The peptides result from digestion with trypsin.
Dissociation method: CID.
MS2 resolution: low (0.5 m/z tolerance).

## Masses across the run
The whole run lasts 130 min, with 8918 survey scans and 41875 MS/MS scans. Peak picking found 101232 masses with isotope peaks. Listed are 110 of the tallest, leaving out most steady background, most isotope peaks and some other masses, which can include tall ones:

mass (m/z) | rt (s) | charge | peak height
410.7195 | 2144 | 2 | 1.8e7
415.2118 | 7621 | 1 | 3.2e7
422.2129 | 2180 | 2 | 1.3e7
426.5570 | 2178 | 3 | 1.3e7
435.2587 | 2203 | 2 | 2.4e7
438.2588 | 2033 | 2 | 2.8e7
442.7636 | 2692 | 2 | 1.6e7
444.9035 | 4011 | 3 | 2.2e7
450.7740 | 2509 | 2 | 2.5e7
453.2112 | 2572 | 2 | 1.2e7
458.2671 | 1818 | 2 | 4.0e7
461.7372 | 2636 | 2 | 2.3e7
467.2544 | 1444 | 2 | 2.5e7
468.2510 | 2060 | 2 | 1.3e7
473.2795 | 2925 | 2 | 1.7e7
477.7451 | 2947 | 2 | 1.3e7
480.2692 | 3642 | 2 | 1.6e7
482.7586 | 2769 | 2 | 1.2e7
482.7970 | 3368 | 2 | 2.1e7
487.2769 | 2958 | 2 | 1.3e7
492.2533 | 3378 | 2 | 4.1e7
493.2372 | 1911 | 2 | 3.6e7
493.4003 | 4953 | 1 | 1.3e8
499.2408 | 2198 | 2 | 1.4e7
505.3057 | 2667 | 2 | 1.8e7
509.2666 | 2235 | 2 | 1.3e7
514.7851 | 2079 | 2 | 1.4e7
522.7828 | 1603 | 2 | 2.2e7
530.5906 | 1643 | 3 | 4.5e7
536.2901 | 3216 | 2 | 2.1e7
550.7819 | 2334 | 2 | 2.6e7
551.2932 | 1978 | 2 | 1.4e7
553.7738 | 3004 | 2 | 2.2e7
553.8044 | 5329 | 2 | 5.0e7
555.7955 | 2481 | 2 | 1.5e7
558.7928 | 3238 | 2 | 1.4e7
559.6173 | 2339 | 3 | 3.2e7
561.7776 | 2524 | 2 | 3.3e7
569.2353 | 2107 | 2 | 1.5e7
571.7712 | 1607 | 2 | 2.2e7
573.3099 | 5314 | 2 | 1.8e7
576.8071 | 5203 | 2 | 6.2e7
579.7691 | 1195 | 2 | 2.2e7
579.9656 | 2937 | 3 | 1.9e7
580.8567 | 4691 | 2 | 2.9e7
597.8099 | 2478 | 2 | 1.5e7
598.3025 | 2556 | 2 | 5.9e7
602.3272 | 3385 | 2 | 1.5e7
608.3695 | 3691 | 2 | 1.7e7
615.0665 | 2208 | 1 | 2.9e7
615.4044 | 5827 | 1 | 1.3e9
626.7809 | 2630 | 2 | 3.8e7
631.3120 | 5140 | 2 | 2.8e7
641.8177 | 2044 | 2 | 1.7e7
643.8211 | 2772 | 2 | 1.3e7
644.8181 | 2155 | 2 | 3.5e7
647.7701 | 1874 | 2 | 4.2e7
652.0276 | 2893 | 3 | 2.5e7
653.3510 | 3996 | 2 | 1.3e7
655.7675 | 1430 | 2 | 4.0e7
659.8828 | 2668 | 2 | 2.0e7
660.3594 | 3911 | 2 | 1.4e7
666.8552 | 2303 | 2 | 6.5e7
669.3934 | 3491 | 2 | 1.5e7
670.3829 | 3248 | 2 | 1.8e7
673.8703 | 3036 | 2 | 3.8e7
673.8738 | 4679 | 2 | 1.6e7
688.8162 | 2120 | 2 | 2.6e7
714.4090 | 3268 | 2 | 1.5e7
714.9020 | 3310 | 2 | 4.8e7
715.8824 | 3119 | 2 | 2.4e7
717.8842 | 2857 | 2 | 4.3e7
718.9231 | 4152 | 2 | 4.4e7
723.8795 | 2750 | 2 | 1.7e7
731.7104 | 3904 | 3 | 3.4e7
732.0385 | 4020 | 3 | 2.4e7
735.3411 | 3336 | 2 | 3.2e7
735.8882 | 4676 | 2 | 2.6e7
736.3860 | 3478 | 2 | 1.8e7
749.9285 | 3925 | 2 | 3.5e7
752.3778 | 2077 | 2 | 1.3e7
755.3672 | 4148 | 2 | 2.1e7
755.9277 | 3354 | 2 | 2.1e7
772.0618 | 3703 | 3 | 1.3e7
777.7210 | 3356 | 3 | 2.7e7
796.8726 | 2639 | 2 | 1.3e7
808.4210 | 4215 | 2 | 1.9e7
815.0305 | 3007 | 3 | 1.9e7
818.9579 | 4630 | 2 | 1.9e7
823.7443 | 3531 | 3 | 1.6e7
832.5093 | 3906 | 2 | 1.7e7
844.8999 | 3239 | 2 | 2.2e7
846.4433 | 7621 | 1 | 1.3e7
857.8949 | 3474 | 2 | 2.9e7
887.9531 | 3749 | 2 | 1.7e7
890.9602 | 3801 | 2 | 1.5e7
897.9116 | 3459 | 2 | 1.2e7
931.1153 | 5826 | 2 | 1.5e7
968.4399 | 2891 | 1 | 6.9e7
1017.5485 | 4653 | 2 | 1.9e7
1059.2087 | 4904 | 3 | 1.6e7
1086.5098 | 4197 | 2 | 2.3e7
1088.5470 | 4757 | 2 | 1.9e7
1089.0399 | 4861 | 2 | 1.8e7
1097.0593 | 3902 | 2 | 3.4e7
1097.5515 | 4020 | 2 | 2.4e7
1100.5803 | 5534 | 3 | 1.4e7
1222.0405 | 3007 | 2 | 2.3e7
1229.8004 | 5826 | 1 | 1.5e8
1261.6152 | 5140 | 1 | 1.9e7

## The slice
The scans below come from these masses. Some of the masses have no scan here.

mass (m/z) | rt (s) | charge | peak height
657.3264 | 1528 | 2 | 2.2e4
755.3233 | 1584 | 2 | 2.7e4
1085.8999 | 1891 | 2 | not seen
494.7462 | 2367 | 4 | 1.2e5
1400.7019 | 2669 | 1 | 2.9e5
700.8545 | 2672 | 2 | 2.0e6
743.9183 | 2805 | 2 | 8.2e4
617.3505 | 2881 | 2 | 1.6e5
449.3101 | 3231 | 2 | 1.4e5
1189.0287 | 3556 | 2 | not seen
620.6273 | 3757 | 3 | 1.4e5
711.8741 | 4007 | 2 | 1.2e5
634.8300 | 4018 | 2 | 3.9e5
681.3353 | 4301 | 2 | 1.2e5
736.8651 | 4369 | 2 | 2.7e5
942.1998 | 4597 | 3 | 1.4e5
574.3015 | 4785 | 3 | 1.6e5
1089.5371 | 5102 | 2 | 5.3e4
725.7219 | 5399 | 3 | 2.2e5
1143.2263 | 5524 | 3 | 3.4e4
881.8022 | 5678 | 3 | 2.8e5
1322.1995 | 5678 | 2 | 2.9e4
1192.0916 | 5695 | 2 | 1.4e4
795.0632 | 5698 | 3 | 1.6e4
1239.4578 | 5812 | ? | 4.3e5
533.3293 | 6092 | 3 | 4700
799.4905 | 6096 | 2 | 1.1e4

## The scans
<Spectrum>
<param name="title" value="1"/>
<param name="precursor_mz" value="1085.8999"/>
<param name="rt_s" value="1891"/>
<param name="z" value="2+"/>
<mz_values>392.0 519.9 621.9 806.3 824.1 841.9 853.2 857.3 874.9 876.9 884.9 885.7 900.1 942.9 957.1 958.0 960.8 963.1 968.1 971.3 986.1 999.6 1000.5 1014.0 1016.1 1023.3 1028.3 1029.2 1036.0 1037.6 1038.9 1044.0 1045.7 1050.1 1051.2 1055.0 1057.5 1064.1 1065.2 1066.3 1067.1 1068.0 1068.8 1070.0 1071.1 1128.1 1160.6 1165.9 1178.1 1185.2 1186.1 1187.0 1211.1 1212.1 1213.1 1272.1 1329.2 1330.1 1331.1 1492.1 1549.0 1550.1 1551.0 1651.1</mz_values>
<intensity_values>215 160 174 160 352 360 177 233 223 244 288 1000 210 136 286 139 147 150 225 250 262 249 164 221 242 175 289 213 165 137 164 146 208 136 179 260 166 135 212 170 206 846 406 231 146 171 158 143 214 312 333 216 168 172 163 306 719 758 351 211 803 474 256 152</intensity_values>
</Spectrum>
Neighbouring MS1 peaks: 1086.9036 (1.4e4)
Peak labels:
  885.7 y18(2+)
  1329.2 y14
  841.9 b9
  824.1 b9-H2O
  1185.2 y12
  1272.1 y13
  1028.3 y22(2+)
  957.1 y8
  986.1 b11
  971.3 y20(2+)
  999.6 y21(2+)
  968.1 b11-H2O
  1014.0 y9
  392.0 y3
  900.1 y7
  621.9 b7
  1128.1 y11
  519.9 y4
  1651.1 b19
  958.0 y8 iso1
  942.9 y19(2+)
Peptide call: DGGGDGYGYGSGGGGGGC[+57.0215]YQC[+57.0215]GR
P(correct): 99%
Could also be: -

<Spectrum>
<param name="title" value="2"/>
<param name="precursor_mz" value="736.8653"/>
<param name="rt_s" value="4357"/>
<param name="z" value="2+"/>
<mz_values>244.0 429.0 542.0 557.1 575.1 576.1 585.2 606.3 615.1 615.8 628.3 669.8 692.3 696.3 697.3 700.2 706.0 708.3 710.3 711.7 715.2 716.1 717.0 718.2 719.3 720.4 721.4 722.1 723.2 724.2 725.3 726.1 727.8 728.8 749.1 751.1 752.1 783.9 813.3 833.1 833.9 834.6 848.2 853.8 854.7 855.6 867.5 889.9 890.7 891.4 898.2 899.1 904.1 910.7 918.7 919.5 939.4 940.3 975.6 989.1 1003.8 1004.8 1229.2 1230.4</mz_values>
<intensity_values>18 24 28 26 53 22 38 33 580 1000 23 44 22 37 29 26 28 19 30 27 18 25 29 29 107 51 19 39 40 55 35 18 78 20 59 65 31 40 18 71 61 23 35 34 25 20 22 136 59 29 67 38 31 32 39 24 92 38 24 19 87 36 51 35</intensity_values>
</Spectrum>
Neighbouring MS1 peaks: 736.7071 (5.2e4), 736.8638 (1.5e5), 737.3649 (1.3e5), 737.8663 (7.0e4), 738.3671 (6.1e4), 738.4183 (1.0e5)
Peak labels:
  615.8 y11(2+)
  889.9 b8
  898.2 y8
  751.1 y7
  890.7 b8 iso1
  575.1 b5
  1229.2 y11
  722.1 b6
  899.1 y8 iso1
  1230.4 y11 iso1
  752.1 y7 iso1
  557.1 b5-H2O
  576.1 b5 iso1
Peptide call: GWPSFFPAYSVSK
P(correct): 90%
Could also be: -

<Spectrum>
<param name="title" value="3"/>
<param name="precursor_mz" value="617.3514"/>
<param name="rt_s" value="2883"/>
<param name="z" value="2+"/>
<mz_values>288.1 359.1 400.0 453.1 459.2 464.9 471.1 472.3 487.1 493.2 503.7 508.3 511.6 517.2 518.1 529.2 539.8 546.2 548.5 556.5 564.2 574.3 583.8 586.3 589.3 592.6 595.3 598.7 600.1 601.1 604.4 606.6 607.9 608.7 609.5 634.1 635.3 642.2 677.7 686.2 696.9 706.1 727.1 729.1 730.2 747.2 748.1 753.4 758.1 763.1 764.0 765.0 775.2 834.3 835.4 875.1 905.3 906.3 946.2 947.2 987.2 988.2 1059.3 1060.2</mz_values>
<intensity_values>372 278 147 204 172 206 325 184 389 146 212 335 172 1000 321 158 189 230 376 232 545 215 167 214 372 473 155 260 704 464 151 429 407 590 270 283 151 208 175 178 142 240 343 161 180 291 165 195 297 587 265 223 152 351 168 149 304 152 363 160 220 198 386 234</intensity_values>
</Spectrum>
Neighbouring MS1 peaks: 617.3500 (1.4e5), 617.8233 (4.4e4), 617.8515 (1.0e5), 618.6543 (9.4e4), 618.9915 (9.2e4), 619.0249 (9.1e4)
Peak labels:
  517.2 y9(2+)
  600.1 y5
  763.1 y6
  607.9 precursor-H2O(2+)
  487.1 y4
  1059.3 b10
  288.1 y2
  946.2 b9
  834.3 y7
  471.1 b5
  905.3 y8
  747.2 b7
  634.1 b6
  359.1 y3
  764.0 y6 iso1
  1060.2 b10 iso1
  453.1 b5-H2O or y8(2+)
  730.2 b7-NH3
  835.4 y7 iso1
  748.1 b7 iso1
  729.1 b7-H2O
  947.2 b9 iso1
  906.3 y8 iso1
  635.3 b6 iso1
  400.0 b4
Peptide call: SIQAAYIQAIR
P(correct): 99%
Could also be: -

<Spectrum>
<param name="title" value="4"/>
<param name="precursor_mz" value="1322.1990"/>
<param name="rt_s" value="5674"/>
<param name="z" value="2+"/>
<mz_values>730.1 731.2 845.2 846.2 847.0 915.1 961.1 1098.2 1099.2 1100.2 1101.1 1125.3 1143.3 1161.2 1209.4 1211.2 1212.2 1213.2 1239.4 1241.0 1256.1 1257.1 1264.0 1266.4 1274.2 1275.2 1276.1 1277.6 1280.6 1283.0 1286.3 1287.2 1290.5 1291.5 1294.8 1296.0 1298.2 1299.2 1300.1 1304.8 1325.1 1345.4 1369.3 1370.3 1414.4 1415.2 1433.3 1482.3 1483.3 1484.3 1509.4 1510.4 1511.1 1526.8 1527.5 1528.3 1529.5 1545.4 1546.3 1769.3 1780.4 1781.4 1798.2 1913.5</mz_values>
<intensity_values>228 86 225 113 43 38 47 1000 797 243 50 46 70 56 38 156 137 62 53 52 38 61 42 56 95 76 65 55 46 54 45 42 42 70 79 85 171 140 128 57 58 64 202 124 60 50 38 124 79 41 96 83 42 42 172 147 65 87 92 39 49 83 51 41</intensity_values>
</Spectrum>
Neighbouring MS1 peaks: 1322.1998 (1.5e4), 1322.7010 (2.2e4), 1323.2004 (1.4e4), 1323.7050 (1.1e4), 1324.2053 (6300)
Peak labels:
  1098.2 y11
  1099.2 y11 iso1
  730.1 y7
  845.2 y8
  1369.3 y14
  1527.5 b15-H2O
  1298.2 y13
  1211.2 y12
  1528.3 b15-H2O iso1
  1299.2 y13 iso1
  1212.2 y12 iso1
  1370.3 y14 iso1
  1482.3 y15
  1274.2 b12
  1546.3 b15 iso1
  1545.4 b15
  731.2 y7 iso1
  1483.3 y15 iso1
  1275.2 b12 iso1
  1143.3 b11-H2O
  1345.4 b13
  1414.4 b14-H2O
  1161.2 b11
  961.1 b9
Peptide call: LLADQSFVSSIIASLPGVDPNDASVK
P(correct): 90%
Could also be: -

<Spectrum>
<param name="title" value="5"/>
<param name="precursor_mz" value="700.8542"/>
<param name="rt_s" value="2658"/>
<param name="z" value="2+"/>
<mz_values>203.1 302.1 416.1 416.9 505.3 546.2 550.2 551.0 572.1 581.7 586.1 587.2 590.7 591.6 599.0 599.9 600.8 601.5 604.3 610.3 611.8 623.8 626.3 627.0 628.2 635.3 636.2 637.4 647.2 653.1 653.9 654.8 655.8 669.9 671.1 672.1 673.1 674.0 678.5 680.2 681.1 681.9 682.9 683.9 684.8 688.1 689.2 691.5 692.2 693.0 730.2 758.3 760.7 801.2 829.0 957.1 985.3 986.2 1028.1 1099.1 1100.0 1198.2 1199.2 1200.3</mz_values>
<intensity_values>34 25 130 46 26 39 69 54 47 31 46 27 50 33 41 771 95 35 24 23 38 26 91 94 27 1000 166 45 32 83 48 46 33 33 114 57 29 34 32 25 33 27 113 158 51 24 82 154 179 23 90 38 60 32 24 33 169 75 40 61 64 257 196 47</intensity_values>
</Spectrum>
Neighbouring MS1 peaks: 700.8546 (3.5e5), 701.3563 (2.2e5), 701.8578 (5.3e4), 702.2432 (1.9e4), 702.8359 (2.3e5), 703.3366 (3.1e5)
Peak labels:
  599.9 b6
  1198.2 b13
  1199.2 b13 iso1
  985.3 y11
  691.5 precursor-H2O(2+)
  416.1 b4
  671.1 b7
  600.8 b6 iso1
  730.2 y8
  653.1 b7-H2O
  986.2 y11 iso1
  672.1 b7 iso1
  416.9 b4 iso1
  1028.1 b11
  203.1 y2
  957.1 b10
  302.1 y3
  829.0 b9
Peptide call: TANEPSAGTQAAVAL
P(correct): 99%
Could also be: -

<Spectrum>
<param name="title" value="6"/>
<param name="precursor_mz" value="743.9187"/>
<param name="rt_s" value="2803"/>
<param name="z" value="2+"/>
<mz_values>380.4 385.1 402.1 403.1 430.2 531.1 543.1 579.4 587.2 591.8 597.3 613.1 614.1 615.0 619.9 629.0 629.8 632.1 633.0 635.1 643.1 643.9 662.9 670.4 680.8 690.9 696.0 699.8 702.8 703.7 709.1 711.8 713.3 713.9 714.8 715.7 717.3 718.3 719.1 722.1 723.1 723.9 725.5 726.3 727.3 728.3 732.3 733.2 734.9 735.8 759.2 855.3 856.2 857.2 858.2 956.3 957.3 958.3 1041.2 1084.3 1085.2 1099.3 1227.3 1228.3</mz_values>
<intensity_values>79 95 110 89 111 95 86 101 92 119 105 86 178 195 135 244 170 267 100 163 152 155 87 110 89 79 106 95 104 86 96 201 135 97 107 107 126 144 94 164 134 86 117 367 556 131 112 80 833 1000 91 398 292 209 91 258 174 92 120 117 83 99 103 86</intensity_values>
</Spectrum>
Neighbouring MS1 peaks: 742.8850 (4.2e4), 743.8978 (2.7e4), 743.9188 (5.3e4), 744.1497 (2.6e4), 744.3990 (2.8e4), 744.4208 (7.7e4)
Peak labels:
  735.8 precursor-NH3(2+)
  734.9 precursor-H2O(2+)
  855.3 y8
  632.1 b6
  956.3 y9
  615.0 b6-NH3
  614.1 b6-H2O
  957.3 y9 iso1
  1084.3 y10
  430.2 y4
  1227.3 b12
  633.0 b6 iso1
  385.1 b4-H2O
  531.1 b5
  1228.3 b12 iso1
  543.1 y5
  1085.2 y10 iso1
Peptide call: MVTAQTPTNIAVIK
P(correct): 99%
Could also be: -

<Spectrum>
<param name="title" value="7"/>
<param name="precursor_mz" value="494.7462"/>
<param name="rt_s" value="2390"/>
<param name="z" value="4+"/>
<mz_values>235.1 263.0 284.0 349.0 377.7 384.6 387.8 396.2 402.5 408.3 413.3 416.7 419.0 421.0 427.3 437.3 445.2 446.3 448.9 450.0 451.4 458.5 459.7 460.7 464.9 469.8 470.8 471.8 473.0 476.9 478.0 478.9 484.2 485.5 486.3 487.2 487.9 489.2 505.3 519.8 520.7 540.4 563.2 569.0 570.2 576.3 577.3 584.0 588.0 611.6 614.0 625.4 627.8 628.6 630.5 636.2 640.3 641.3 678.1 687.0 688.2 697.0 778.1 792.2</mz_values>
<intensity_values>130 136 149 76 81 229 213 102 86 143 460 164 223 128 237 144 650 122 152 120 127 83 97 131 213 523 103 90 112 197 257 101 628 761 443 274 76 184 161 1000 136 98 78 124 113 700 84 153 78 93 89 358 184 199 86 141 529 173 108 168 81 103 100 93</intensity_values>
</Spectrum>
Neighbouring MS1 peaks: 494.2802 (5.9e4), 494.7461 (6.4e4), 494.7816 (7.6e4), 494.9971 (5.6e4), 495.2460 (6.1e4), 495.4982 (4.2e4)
Peak labels:
  519.8 y10(2+)
  576.3 y11(2+) or b12(2+)
  484.2 y9(2+)
  640.3 y13(2+)
  469.8 b9(2+)
  413.3 y3
  505.3 b10(2+)
  697.0 y14(2+)
  377.7 b7(2+)
  349.0 b6(2+)
Peptide call: EHTSELGALAAAGFAHHEK
P(correct): 99%
Could also be: -

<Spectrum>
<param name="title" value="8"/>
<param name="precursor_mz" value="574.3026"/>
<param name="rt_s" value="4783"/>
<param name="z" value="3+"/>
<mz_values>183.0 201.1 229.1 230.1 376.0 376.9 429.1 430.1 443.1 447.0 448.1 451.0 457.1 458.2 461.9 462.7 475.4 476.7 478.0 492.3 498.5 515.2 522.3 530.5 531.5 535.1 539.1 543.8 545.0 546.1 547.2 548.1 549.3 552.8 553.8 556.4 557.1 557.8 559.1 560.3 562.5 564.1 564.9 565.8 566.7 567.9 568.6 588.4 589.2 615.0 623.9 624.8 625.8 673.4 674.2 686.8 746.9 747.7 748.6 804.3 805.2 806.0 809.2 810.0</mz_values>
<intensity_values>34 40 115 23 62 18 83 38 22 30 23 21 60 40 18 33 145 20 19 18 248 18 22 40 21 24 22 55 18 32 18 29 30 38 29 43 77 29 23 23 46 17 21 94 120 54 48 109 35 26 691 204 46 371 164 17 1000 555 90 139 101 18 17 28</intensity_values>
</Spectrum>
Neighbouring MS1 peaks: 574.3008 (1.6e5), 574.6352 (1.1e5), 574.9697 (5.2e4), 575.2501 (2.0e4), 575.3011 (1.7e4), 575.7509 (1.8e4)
Peak labels:
  746.9 y12(2+)
  623.9 y10(2+)
  673.4 y11(2+)
  498.5 y12(3+)
  475.4 b4
  804.3 y13(2+)
  229.1 b2
  588.4 y9(2+)
  376.0 b3
  546.1 b5
  376.9 b3 iso1
Peptide call: LDFVADHPFMFLIR
P(correct): 55%
Could also be: IDFVADHPFMFLIR (20%); IDFVADHPFLFMIR (20%)

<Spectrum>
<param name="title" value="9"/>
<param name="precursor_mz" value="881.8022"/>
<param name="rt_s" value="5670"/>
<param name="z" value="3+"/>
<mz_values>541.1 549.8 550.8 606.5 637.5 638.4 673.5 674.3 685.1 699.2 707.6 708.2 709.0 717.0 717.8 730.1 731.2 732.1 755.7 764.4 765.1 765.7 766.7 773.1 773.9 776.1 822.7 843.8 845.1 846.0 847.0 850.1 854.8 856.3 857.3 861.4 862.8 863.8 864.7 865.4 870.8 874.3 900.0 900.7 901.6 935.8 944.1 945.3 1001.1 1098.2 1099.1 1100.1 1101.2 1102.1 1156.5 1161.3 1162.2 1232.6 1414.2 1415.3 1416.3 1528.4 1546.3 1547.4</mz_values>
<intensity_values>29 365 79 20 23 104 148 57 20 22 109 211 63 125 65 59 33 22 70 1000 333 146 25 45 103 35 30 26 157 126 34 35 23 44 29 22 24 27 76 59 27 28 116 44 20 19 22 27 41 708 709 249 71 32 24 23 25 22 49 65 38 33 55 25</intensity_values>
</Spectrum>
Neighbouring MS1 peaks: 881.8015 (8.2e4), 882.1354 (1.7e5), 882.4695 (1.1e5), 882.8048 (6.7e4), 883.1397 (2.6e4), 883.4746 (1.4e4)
Same neutral mass as scan 4, at another charge and at about the same time. Shared peaks include that scan's b11, y7, y8 and y11.
Peak labels:
  764.4 b15-H2O(2+)
  1098.2 y11
  549.8 y11(2+)
  845.1 y8
  673.5 b13(2+)
  717.0 b14(2+)
  900.0 b18(2+)
  707.6 b14-H2O(2+)
  773.9 b15(2+)
  730.1 y7
  856.3 b8-H2O
  731.2 y7 iso1
  541.1 b5
  874.3 b8
  1161.3 b11
Peptide call: LLADQSFVSSIIASLPGVDPNDASVK
P(correct): 90%
Could also be: -

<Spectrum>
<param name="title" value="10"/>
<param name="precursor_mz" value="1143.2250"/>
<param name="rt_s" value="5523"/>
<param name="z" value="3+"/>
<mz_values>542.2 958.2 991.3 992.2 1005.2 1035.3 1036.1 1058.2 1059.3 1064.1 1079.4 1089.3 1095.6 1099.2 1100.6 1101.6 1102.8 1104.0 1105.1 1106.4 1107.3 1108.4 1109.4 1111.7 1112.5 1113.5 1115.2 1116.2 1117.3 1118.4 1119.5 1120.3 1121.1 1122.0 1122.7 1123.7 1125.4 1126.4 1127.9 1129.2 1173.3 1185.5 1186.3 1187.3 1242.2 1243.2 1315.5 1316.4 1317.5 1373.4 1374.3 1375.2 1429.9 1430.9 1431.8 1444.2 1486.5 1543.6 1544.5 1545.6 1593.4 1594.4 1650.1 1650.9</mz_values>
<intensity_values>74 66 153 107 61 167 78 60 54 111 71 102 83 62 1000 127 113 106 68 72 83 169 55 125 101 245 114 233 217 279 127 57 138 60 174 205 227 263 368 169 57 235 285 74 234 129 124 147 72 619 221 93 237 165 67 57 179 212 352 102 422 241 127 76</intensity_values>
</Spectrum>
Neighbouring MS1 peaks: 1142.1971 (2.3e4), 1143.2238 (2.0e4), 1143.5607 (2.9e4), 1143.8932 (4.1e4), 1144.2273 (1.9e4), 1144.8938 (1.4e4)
Peak labels:
  1373.4 y24(2+)
  1593.4 y28(2+)
  1127.9 y20(2+)
  1429.9 y25(2+)
  1185.5 y21(2+)
  1242.2 y22(2+)
  1543.6 y27(2+)
  1486.5 y26(2+)
  1035.3 y19(2+)
  991.3 y26(3+) or y18(2+)
  1315.5 y23(2+)
  1058.2 b18-H2O(2+)
  1444.2 b25(2+)
  1173.3 b10
Peptide call: NQVDLLDFIDWSGLEC[+57.0215]LNQSSNHSIPNALK
P(correct): 90%
Could also be: -

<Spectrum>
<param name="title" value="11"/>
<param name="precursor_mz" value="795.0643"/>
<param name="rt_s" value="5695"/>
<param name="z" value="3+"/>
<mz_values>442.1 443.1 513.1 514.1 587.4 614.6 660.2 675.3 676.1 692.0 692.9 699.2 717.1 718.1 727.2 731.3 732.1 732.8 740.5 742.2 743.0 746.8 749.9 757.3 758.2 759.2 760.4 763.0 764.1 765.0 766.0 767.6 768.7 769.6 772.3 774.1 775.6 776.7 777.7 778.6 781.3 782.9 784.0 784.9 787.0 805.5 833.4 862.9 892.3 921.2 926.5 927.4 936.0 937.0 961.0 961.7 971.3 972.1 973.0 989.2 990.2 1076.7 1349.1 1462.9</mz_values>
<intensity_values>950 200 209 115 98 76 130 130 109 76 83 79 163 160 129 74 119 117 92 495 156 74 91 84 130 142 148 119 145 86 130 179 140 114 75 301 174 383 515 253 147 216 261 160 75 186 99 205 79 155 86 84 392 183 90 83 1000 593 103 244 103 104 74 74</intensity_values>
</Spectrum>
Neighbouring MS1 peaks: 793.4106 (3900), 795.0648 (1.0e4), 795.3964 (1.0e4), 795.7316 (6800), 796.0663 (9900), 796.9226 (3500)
Peak labels:
  971.3 y18(2+) or b18(2+)
  442.1 y4
  936.0 b17(2+)
  774.1 y8
  513.1 y5
  443.1 y4 iso1
  805.5 b14(2+)
  717.1 y7
  921.2 y9
  660.2 y6 or y12(2+)
  675.3 b12(2+)
  732.1 b13(2+)
  1076.7 b20(2+)
  699.2 y7-H2O
Peptide call: LQAESDSGEFWVLFGGFAPIGR
P(correct): 90%
Could also be: -

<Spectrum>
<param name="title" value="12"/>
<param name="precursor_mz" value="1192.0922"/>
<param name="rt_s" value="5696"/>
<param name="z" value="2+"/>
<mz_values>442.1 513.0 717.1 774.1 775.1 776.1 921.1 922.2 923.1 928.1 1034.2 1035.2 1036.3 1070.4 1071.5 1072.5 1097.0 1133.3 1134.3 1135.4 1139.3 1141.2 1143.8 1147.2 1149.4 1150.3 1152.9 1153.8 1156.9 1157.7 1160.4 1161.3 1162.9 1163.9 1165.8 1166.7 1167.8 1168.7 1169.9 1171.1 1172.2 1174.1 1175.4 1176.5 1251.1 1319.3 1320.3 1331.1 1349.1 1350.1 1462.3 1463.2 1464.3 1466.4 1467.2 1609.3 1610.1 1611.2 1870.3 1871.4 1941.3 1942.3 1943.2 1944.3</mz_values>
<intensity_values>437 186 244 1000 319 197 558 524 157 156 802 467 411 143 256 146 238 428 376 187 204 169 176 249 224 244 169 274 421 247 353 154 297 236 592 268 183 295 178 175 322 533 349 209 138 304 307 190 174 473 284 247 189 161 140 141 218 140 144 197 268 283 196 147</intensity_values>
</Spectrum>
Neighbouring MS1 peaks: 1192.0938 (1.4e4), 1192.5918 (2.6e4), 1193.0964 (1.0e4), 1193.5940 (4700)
The same neutral mass as scan 11, at another charge and at about the same time. Shared peaks include that scan's y5, y7, y8 and y9.
Peak labels:
  774.1 y8
  1034.2 y10
  921.1 y9
  1035.2 y10 iso1
  442.1 y4 or b4
  1133.3 y11
  1134.3 y11 iso1
  775.1 y8 iso1
  1320.3 y12 iso1
  1319.3 y12
  1462.3 b13
  1071.5 y20(2+)
  1463.2 b13 iso1
  717.1 y7
  513.0 y5
  1466.4 y13
  928.1 y17(2+)
  1609.3 b14
  1467.2 y13 iso1
Peptide call: LQAESDSGEFWVLFGGFAPIGR
P(correct): 99%
Could also be: -

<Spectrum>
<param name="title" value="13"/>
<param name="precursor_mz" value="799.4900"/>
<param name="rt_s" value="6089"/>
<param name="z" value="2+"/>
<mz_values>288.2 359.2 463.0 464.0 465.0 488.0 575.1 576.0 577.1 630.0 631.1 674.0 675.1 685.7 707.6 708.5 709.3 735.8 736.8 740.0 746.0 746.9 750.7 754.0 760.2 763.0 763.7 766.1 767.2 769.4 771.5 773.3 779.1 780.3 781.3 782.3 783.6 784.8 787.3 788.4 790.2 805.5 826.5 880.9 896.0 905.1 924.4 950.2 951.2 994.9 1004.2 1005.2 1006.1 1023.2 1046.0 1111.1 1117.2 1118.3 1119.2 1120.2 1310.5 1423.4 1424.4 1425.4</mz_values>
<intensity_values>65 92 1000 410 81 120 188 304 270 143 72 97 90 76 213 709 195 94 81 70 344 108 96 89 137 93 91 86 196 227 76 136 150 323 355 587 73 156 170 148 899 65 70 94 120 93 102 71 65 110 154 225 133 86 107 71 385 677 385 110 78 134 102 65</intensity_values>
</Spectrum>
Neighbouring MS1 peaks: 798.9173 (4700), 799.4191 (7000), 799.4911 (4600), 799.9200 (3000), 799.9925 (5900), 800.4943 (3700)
Peak labels:
  790.2 precursor-H2O(2+)
  575.1 y5
  787.3 y7-H2O
  630.0 y11(2+)
  359.2 y3
  805.5 y7
  288.2 y2
Peptide call: LLLIVIQMVSEAIR
P(correct): 99%
Could also be: -

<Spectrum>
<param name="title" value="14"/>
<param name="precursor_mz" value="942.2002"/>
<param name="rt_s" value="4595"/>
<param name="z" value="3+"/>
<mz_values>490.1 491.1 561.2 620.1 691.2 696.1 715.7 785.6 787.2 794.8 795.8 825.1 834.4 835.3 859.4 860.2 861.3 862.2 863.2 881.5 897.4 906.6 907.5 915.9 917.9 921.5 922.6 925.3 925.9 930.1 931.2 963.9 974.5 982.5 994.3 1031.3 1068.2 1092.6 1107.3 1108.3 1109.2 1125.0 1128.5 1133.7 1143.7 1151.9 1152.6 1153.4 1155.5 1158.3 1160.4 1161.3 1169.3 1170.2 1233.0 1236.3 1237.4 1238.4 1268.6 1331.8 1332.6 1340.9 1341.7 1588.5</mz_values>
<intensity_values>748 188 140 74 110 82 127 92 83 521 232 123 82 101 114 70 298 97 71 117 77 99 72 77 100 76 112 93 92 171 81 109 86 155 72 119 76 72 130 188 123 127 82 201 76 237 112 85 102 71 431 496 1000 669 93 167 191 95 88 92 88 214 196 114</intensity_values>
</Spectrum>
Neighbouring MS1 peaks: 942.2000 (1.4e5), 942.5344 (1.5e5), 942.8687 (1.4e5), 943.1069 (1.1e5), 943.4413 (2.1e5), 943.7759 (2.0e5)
Peak labels:
  794.8 y17(2+)
  861.3 y9
  1236.3 b12
  982.5 b20(2+)
  1107.3 b11
  1031.3 y11
  1588.5 y17
  859.4 y18(2+)
  691.2 y7
  862.2 y9 iso1
  1233.0 b25(2+)
  925.9 b19(2+)
  1268.6 b26(2+)
  974.5 y10
  787.2 y8-NH3
  696.1 y15(2+)
  915.9 y19(2+)
  897.4 b18(2+)
  620.1 y6
  994.3 b10
  1158.3 y24(2+)
Peptide call: GLIKPGESVLIEPTSGNTGIGLAFIAAAK
P(correct): 90%
Could also be: -

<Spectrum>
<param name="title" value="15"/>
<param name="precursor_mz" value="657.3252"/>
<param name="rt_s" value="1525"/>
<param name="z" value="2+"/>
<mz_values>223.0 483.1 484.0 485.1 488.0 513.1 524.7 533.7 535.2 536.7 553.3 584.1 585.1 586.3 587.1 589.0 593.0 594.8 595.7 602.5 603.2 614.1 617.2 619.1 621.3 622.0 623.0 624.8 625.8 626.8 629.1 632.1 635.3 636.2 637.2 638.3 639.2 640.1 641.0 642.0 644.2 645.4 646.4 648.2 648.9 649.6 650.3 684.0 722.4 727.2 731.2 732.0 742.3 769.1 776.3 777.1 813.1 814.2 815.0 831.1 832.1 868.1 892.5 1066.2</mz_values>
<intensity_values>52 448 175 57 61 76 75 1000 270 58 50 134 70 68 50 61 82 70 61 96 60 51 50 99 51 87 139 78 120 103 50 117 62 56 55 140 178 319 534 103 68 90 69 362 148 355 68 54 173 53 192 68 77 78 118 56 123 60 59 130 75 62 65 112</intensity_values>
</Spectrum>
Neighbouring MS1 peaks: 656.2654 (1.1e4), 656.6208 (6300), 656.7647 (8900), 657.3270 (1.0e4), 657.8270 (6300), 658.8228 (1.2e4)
Peak labels:
  641.0 b7-H2O
  483.1 y5
  648.2 precursor-H2O(2+)
  584.1 y6
  831.1 b9
  813.1 y9 or b9-H2O
  642.0 b7-H2O iso1
  742.3 y8
  832.1 b9 iso1
Peptide call: GTDINASATPPGGR
P(correct): 90%
Could also be: -

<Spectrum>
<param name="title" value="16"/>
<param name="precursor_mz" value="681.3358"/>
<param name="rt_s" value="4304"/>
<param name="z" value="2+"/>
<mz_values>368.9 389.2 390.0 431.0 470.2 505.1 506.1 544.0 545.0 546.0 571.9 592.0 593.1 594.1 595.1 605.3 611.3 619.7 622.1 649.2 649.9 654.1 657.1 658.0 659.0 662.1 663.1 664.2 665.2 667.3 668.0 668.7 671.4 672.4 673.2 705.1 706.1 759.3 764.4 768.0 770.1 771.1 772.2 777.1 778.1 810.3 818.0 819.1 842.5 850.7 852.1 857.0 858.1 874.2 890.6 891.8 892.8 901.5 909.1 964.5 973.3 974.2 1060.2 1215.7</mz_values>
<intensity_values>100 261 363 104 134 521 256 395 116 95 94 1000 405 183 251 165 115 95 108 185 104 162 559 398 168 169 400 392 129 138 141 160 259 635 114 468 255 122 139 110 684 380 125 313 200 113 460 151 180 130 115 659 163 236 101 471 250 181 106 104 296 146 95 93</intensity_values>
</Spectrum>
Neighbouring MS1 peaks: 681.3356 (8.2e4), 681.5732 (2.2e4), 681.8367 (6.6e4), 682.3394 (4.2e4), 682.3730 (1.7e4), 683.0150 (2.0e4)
Peak labels:
  592.0 y5
  770.1 b6
  672.4 precursor-H2O(2+)
  657.1 b5
  505.1 y4
  705.1 y6
  593.1 y5 iso1
  544.0 b4
  771.1 b6 iso1
  390.0 y3
  706.1 y6 iso1
  545.0 b4 iso1
  431.0 b3
Peptide call: [+42.0106]-MEQLLLSDNEK
P(correct): 99%
Could also be: -

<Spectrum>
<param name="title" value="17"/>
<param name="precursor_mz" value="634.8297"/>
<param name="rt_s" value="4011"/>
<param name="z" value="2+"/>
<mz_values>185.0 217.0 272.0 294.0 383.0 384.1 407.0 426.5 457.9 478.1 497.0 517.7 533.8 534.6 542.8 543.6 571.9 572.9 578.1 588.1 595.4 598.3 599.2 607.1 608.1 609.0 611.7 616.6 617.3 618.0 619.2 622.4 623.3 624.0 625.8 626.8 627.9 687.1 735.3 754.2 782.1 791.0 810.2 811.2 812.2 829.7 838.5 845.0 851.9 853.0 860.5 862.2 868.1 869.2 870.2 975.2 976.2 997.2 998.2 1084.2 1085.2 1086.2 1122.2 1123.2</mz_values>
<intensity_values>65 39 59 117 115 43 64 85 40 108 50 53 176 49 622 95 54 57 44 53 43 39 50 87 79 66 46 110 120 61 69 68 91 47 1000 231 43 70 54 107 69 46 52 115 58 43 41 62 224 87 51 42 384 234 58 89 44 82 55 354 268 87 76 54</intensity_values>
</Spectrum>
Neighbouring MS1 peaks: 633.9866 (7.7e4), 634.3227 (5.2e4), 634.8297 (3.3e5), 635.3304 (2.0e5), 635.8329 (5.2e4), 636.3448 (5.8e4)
Peak labels:
  625.8 precursor-H2O(2+)
  542.8 y10(2+)
  868.1 y8
  1084.2 y10
  1085.2 y10 iso1
  869.2 y8 iso1
  294.0 y2
  811.2 y7
  383.0 b4-H2O
  478.1 y4
  754.2 y6
  975.2 b10
  607.1 y5
  997.2 y9
  1122.2 b11
  185.0 b2
  407.0 y3
  272.0 b3
  812.2 y7 iso1
  998.2 y9 iso1
  1123.2 b11 iso1
  599.2 y11(2+)
  497.0 b6-H2O
  791.0 b8
  976.2 b10 iso1
  384.1 b4-H2O iso1
  862.2 b9
  457.9 b5
Peptide call: ALSEGGFEALFK
P(correct): 99%
Could also be: -

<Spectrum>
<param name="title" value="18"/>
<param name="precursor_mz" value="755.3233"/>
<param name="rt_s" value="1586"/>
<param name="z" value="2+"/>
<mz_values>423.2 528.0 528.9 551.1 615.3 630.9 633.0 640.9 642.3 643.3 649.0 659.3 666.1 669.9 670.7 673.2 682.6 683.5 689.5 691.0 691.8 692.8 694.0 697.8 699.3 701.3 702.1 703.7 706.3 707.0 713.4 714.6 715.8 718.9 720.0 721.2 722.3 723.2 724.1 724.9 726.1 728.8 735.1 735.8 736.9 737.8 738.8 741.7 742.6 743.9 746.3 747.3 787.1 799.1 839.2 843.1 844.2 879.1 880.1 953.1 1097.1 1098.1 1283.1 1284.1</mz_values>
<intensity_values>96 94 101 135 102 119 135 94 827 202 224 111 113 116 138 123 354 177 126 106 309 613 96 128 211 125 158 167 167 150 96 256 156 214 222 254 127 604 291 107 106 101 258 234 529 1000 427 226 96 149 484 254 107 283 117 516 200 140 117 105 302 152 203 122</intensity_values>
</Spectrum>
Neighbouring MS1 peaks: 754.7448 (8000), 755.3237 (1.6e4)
Peak labels:
  642.3 y13(2+)
  723.2 y7
  746.3 precursor-H2O(2+)
  1097.1 y11
  724.1 y7 iso1
  649.0 y6-NH3
  1283.1 y13
  1098.1 y11 iso1
  551.1 y5
  1284.1 y13 iso1
  666.1 y6
  787.1 b8
  953.1 y9
Peptide call: LLGEGSDDGDGAM[+15.9949]EK
P(correct): 99%
Could also be: -

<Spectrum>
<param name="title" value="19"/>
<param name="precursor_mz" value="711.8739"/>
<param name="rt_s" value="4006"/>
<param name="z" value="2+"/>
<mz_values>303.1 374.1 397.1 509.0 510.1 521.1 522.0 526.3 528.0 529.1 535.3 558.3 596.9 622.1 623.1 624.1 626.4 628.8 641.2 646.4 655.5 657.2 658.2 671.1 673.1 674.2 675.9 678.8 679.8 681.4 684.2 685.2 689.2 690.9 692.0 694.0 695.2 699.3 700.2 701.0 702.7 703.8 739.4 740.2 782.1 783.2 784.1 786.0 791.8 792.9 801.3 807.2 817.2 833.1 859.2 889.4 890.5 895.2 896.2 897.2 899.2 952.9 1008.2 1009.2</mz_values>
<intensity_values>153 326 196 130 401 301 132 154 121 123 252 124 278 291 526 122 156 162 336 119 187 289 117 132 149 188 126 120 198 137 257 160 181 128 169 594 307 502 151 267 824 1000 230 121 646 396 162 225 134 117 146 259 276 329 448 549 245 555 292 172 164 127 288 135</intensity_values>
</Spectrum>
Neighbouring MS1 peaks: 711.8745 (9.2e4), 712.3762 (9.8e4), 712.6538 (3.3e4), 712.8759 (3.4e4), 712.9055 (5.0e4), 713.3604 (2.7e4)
Peak labels:
  702.7 precursor-H2O(2+)
  782.1 y6
  895.2 y7
  623.1 b6-H2O
  510.1 b5-H2O
  783.2 y6 iso1
  641.2 b6
  374.1 y3
  521.1 y4
  896.2 y7 iso1
  622.1 y5
  1008.2 y8
  303.1 y2
  801.3 b7
  1009.2 y8 iso1
  522.0 y4 iso1
  624.1 b6-H2O iso1
  528.0 b5
Peptide call: ETLALLC[+57.0215]TFAQR
P(correct): 99%
Could also be: -

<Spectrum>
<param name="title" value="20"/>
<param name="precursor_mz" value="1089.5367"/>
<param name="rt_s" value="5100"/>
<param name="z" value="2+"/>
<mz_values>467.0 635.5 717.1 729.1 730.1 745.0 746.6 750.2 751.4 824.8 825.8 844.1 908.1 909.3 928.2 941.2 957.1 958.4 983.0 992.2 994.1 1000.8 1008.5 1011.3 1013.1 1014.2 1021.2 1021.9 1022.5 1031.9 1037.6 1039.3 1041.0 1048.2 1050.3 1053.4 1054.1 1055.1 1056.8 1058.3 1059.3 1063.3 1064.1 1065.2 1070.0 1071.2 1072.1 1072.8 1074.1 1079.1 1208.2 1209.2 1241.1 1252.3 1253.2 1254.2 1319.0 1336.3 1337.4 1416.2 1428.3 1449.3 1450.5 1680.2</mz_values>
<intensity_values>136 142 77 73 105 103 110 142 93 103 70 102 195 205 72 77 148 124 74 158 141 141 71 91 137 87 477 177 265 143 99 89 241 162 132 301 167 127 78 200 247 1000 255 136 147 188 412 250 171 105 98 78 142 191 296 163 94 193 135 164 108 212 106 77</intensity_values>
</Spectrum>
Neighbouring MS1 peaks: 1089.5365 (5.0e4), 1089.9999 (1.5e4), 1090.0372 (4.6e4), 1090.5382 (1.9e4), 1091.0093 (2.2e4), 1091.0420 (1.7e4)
Peak labels:
  1449.3 y12
  1336.3 y11
  992.2 y8
  750.2 y6
  467.0 b5-H2O
  1337.4 y11 iso1
  1428.3 b13
  1450.5 y12 iso1
  1079.1 y9
  1208.2 y10
  1209.2 y10 iso1
  729.1 b7
Peptide call: NPSADMLLQESELDFDLIK
P(correct): 90%
Could also be: -

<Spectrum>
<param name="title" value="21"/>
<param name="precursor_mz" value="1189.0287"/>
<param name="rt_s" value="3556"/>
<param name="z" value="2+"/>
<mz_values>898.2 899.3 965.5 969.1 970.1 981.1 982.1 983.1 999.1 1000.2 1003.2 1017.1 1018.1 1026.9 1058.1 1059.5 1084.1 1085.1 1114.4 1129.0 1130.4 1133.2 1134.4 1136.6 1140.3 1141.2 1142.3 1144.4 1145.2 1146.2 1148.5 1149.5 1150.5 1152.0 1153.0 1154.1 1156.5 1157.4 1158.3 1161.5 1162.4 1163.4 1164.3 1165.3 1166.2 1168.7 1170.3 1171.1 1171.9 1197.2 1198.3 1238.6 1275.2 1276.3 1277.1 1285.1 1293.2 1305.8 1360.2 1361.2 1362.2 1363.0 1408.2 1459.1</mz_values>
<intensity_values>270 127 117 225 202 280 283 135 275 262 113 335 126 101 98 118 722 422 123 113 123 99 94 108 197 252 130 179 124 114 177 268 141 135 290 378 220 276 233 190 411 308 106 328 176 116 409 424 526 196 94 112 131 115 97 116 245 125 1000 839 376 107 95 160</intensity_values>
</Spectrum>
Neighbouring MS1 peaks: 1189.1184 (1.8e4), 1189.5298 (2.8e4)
Peak labels:
  1360.2 y12
  1361.2 y12 iso1
  1084.1 y10
  1085.1 y10 iso1
  1017.1 b9
  999.1 b9-H2O
  898.2 y8
  1293.2 b11
  969.1 y9
  1197.2 y11
  899.3 y8 iso1
  1018.1 b9 iso1
  1408.2 b12
  1198.3 y11 iso1
Peptide call: EEIDENSTVYIDAGM[+15.9949]DGLAYR
P(correct): 90%
Could also be: -

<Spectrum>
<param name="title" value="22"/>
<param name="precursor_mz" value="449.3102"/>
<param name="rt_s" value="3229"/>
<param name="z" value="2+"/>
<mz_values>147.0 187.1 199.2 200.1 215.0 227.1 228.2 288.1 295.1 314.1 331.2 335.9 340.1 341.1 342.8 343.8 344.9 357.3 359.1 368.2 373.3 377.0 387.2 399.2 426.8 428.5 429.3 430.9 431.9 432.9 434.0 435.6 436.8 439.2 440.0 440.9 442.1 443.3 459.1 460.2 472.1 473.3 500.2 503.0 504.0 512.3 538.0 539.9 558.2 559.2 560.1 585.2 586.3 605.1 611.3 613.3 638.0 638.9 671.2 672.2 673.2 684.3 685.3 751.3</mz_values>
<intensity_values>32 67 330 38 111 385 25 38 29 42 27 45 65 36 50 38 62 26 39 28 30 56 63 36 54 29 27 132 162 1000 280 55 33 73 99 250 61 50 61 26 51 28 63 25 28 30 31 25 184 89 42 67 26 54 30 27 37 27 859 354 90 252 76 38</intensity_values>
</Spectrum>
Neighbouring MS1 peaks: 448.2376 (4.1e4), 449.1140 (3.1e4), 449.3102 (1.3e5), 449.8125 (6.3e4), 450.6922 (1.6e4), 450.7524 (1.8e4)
Peak labels:
  671.2 y6
  227.1 b2
  672.2 y6 iso1
  199.2 a2
  558.2 y5
  440.0 precursor-H2O(2+)
  559.2 y5 iso1
  439.2 b4
  340.1 b3
  459.1 y4
  314.1 y3-NH3
  147.0 y1
  331.2 y3
Peptide call: LLLVQALK
P(correct): 98%
Could also be: -

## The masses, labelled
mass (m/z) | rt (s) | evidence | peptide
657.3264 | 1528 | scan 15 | GTDINASATPPGGR
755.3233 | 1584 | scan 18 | LLGEGSDDGDGAM[+15.9949]EK
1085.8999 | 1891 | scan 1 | DGGGDGYGYGSGGGGGGC[+57.0215]YQC[+57.0215]GR
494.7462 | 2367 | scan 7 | EHTSELGALAAAGFAHHEK
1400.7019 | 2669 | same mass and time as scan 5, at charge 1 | TANEPSAGTQAAVAL
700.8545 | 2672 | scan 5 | TANEPSAGTQAAVAL
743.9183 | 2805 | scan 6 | MVTAQTPTNIAVIK
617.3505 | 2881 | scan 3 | SIQAAYIQAIR
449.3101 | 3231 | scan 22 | LLLVQALK
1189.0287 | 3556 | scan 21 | EEIDENSTVYIDAGM[+15.9949]DGLAYR
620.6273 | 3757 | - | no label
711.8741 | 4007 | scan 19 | ETLALLC[+57.0215]TFAQR
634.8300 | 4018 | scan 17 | ALSEGGFEALFK
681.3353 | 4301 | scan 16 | [+42.0106]-MEQLLLSDNEK
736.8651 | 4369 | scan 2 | GWPSFFPAYSVSK
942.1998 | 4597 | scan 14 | GLIKPGESVLIEPTSGNTGIGLAFIAAAK
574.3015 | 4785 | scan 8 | LDFVADHPFMFLIR (uncertain)
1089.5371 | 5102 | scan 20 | NPSADMLLQESELDFDLIK
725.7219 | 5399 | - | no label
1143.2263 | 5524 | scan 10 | NQVDLLDFIDWSGLEC[+57.0215]LNQSSNHSIPNALK
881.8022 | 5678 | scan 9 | LLADQSFVSSIIASLPGVDPNDASVK
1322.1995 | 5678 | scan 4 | LLADQSFVSSIIASLPGVDPNDASVK
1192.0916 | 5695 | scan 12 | LQAESDSGEFWVLFGGFAPIGR
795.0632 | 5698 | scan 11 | LQAESDSGEFWVLFGGFAPIGR
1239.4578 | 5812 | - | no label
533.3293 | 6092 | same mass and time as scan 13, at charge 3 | LLLIVIQMVSEAIR
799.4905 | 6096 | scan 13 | LLLIVIQMVSEAIR